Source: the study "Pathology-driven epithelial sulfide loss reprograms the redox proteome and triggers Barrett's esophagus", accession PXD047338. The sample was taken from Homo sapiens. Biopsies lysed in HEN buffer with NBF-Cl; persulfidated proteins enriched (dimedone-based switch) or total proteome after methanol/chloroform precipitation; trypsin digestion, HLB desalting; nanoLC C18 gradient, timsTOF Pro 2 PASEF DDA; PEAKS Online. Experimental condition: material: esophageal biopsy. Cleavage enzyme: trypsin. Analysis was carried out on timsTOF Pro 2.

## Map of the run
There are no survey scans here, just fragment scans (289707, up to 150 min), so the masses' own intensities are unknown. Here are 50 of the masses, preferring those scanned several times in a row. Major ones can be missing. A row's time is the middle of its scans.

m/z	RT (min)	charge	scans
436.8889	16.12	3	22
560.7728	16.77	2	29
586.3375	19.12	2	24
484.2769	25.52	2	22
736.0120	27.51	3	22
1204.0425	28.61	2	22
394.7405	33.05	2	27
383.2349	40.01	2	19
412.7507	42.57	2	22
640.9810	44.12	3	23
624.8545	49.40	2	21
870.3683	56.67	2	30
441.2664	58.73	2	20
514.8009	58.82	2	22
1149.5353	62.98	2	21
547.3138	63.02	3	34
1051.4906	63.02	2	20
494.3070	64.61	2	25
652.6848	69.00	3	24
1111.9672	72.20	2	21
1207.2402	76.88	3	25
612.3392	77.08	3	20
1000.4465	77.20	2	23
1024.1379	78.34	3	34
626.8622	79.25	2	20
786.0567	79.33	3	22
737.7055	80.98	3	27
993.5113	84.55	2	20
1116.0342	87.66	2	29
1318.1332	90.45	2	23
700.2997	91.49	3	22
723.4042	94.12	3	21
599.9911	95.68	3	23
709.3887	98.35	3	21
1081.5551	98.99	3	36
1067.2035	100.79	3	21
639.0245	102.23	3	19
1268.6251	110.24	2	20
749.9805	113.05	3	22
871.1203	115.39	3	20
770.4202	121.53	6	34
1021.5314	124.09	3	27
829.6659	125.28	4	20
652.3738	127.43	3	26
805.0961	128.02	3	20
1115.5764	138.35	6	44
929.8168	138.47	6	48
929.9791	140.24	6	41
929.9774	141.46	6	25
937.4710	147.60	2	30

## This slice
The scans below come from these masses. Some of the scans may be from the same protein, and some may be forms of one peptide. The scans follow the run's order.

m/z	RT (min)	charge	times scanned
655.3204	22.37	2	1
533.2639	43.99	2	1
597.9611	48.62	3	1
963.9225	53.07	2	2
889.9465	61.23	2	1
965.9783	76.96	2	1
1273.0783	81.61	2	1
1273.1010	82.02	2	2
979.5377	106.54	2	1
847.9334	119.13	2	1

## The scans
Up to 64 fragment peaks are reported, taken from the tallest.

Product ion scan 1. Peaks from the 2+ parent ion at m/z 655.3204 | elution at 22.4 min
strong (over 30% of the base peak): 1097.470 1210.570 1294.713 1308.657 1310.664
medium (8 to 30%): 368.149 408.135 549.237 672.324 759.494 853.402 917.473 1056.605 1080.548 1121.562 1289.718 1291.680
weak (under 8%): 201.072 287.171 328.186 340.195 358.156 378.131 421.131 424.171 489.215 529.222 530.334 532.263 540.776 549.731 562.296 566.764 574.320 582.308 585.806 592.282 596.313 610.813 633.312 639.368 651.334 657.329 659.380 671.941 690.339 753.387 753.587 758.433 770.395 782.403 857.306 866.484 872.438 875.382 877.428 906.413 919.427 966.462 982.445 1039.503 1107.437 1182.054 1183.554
Explained peaks: 690.34: y5, 853.40: y6, 982.45: y7, 1097.47: y8, 549.24: y8 2+, 328.19: b3, 672.32: y5-H2O
Rank 1: VLDEYEEEKR
P(correct): 99%

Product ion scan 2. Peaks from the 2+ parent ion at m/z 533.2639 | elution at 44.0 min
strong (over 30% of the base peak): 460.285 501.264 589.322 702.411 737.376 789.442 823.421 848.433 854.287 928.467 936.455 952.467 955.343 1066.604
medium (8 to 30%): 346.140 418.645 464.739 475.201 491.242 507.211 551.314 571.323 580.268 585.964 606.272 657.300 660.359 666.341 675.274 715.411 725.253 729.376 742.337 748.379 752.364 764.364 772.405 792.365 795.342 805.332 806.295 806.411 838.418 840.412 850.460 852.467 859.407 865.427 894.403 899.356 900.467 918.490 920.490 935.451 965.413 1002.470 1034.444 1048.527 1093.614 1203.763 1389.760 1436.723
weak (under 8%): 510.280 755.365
Explained peaks: 460.29: y4, 589.32: y5, 702.41: y6, 789.44: y7, 918.49: y8, 900.47: y8-H2O, 501.26: precursor-CH4SO 2+
Rank 1: M(+15.99)ESLETALR
P(correct): 99%

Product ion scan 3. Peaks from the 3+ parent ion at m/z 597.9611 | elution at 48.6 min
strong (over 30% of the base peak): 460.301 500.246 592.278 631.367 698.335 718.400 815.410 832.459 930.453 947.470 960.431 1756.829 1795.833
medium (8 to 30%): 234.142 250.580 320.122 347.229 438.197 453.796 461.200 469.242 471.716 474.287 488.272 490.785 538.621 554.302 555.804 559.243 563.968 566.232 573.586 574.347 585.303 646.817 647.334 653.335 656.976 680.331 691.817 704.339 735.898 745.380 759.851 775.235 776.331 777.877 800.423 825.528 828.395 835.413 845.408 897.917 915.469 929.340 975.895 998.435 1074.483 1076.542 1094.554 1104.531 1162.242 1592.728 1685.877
Explained peaks: 234.14: y2, 347.23: y3, 460.30: y4, 574.35: y5, 631.37: y6, 718.40: y7, 832.46: y8, 947.47: y9, 1094.55: y10, 646.82: y12 2+, 500.25: b4, 698.34: b6, 845.41: b7, 960.43: b8, 1074.48: b9, 815.41: y8-NH3, 930.45: y9-NH3, 1076.54: y10-H2O, 759.85: y14-NH3 2+, 680.33: b6-H2O, 828.40: b7-NH3, 471.72: b8-H2O 2+, 592.28: precursor-NH3 3+, 461.20: int. PTFD
Rank 1: KQDQPTFDNSGNILSK
P(correct): 99%

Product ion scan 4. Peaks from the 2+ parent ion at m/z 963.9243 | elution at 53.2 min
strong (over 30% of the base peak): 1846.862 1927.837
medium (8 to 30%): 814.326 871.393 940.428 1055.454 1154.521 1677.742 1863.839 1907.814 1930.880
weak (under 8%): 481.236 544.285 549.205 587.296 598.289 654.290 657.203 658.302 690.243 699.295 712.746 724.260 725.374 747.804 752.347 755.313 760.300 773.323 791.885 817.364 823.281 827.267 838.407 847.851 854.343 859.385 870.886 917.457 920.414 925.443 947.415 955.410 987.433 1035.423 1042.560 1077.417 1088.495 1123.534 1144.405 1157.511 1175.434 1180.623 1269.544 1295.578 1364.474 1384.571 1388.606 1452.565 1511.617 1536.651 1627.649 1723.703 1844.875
Explained peaks: 752.35: y6, 940.43: y8, 1055.45: y9, 1154.52: y10, 1269.54: y11, 1384.57: y12, 1627.65: y14, 814.33: y14 2+, 870.89: y15 2+, 920.41: y16 2+, 658.30: b6, 773.32: b7, 987.43: b9, 1088.50: b10, 587.30: y5-H2O, 747.80: y13-H2O 2+, 1723.70: y15-NH3, 755.31: b7-H2O, 1157.51: b11-H2O, 955.41: precursor-NH3 2+
Rank 1: SVLDQDDVDTSM(+15.99)EESLK
P(correct): 99%

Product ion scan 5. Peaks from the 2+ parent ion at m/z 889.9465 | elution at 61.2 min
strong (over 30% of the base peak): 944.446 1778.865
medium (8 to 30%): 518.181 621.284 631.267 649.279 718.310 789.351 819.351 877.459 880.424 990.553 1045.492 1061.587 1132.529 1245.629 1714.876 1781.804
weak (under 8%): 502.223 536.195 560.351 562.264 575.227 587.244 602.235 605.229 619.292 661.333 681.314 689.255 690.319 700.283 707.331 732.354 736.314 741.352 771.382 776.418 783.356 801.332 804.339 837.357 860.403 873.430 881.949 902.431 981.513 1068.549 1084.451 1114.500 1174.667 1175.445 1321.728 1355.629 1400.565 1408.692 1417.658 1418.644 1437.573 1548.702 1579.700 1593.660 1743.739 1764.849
Explained peaks: 560.35: y5, 776.42: y7, 877.46: y8, 990.55: y9, 1061.59: y10, 1174.67: y11, 1321.73: y12, 605.23: b6, 718.31: b7, 789.35: b8, 902.43: b9, 690.32: a7
Rank 1: AGNQSM(+15.99)IALTTDLQATK
P(correct): 90%

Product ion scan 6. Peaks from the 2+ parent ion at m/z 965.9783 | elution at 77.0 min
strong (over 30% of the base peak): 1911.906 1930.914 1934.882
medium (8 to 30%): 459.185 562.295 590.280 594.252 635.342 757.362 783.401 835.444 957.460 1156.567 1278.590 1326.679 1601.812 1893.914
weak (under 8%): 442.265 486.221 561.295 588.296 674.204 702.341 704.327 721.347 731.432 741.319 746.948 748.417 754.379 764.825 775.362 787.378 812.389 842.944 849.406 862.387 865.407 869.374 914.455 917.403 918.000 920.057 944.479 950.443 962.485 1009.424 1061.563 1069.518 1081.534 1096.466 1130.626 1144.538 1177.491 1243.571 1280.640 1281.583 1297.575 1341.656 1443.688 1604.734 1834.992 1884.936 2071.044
Explained peaks: 594.25: y5, 741.32: y6, 869.37: y7, 1081.53: y9, 1280.64: y11, 1443.69: y12, 865.41: y15 2+, 721.35: b7, 849.41: b8, 962.49: b9, 1061.56: b10, 950.44: y8-H2O, 704.33: b7-NH3, 944.48: b9-H2O
Rank 1: VTQSAYAQIVQFGM(+15.99)NEK as its M+1 isotope
P(correct): 90%

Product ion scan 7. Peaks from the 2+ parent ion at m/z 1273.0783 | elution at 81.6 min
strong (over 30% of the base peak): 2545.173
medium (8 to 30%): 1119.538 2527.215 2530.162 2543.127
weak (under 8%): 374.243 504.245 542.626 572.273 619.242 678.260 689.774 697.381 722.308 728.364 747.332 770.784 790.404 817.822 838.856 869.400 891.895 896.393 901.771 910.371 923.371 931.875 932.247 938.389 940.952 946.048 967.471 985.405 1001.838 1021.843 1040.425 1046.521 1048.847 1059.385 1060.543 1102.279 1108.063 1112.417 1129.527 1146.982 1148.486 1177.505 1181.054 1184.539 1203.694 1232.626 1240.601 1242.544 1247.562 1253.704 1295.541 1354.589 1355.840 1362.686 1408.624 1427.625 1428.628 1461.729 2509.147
Explained peaks: 374.24: y3, 1119.54: y9, 1232.63: y10, 1295.54: b12-H2O, 1408.62: b13-H2O, 2545.17: precursor
Rank 1: ATVEFSTDM(+15.99)SVELPENYNQNIK
P(correct): 60%

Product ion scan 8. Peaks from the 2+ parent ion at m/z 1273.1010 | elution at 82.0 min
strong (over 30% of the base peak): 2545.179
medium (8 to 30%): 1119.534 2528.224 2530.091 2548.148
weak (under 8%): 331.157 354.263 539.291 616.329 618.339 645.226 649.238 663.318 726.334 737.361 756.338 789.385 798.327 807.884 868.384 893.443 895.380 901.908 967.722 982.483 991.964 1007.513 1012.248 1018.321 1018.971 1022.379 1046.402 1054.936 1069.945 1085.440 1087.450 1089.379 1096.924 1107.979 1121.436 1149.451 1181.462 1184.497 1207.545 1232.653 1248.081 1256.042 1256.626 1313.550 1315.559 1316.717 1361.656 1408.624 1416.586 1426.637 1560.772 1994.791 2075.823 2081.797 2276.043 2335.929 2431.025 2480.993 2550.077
Explained peaks: 616.33: y5, 893.44: y7, 1119.53: y9, 1361.66: y11, 1085.44: b10, 1184.50: b11, 1313.55: b12, 1426.64: b13, 1408.62: b13-H2O
Rank 1: ATVEFSTDM(+15.99)SVELPENYNQNIK
P(correct): 90%

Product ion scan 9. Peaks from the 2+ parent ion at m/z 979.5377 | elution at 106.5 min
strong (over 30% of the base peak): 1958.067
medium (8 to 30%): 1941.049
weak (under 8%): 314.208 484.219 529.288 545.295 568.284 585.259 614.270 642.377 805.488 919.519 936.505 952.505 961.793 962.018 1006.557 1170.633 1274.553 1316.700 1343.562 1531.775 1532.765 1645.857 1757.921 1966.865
Explained peaks: 805.49: y6, 919.52: y7, 1006.56: y8, 1316.70: y10, 1531.78: y12, 1757.92: y14, 314.21: b3, 642.38: b6, 952.51: b8, 1958.07: precursor
Rank 1: SLIINTFYSNKEIFLR
P(correct): 90%

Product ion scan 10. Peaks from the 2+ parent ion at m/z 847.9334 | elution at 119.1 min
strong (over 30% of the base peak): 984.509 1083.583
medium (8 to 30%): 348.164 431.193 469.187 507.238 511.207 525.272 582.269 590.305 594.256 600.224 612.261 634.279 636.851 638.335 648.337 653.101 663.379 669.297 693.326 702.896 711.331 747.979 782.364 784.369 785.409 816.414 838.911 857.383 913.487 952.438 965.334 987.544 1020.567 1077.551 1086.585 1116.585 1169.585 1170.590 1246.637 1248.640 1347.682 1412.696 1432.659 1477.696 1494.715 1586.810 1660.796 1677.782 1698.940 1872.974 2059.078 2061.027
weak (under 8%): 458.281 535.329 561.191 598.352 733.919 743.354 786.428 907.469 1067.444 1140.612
Explained peaks: 525.27: y4, 638.34: y5, 785.41: y6, 913.49: y7, 984.51: y8, 1083.58: y9, 1246.64: y10, 1347.68: y11, 1494.72: y12, 348.16: b3, 612.26: b5, 711.33: b6, 782.36: b7, 1170.59: b10, 1477.70: y12-NH3, 431.19: b4-H2O, 594.26: b5-H2O, 693.33: b6-H2O, 838.91: precursor-H2O 2+
Rank 1: SIM(+15.99)TYVAQFLQYSK
P(correct): 90%

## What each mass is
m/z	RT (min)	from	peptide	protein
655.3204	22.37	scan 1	VLDEYEEEKR	SYNE2
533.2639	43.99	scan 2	M(+15.99)ESLETALR	SYNE2
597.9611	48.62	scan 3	KQDQPTFDNSGNILSK	SYNE2
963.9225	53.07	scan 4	SVLDQDDVDTSM(+15.99)EESLK	SYNE2
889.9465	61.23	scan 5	AGNQSM(+15.99)IALTTDLQATK	SYNE2
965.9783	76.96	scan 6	VTQSAYAQIVQFGM(+15.99)NEK as its M+1 isotope	AFG3L2
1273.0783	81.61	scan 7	ATVEFSTDM(+15.99)SVELPENYNQNIK (uncertain)	SYNE2, if the peptide is right
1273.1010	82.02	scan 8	ATVEFSTDM(+15.99)SVELPENYNQNIK	SYNE2
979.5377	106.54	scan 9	SLIINTFYSNKEIFLR	HSP90AA1 (or a close relative)
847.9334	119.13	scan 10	SIM(+15.99)TYVAQFLQYSK	SYNE2

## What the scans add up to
- Scans 1, 2, 3, 4, 5, 8 and 10: 7 peptides of Nesprin-2 (SYNE2, Q8WXH0). These scans cover residues 273-286, 677-692, 696-717, 755-771, 1214-1222, 1476-1485 and 2660-2676 of its 6885 residues. Scan 7 may belong here too.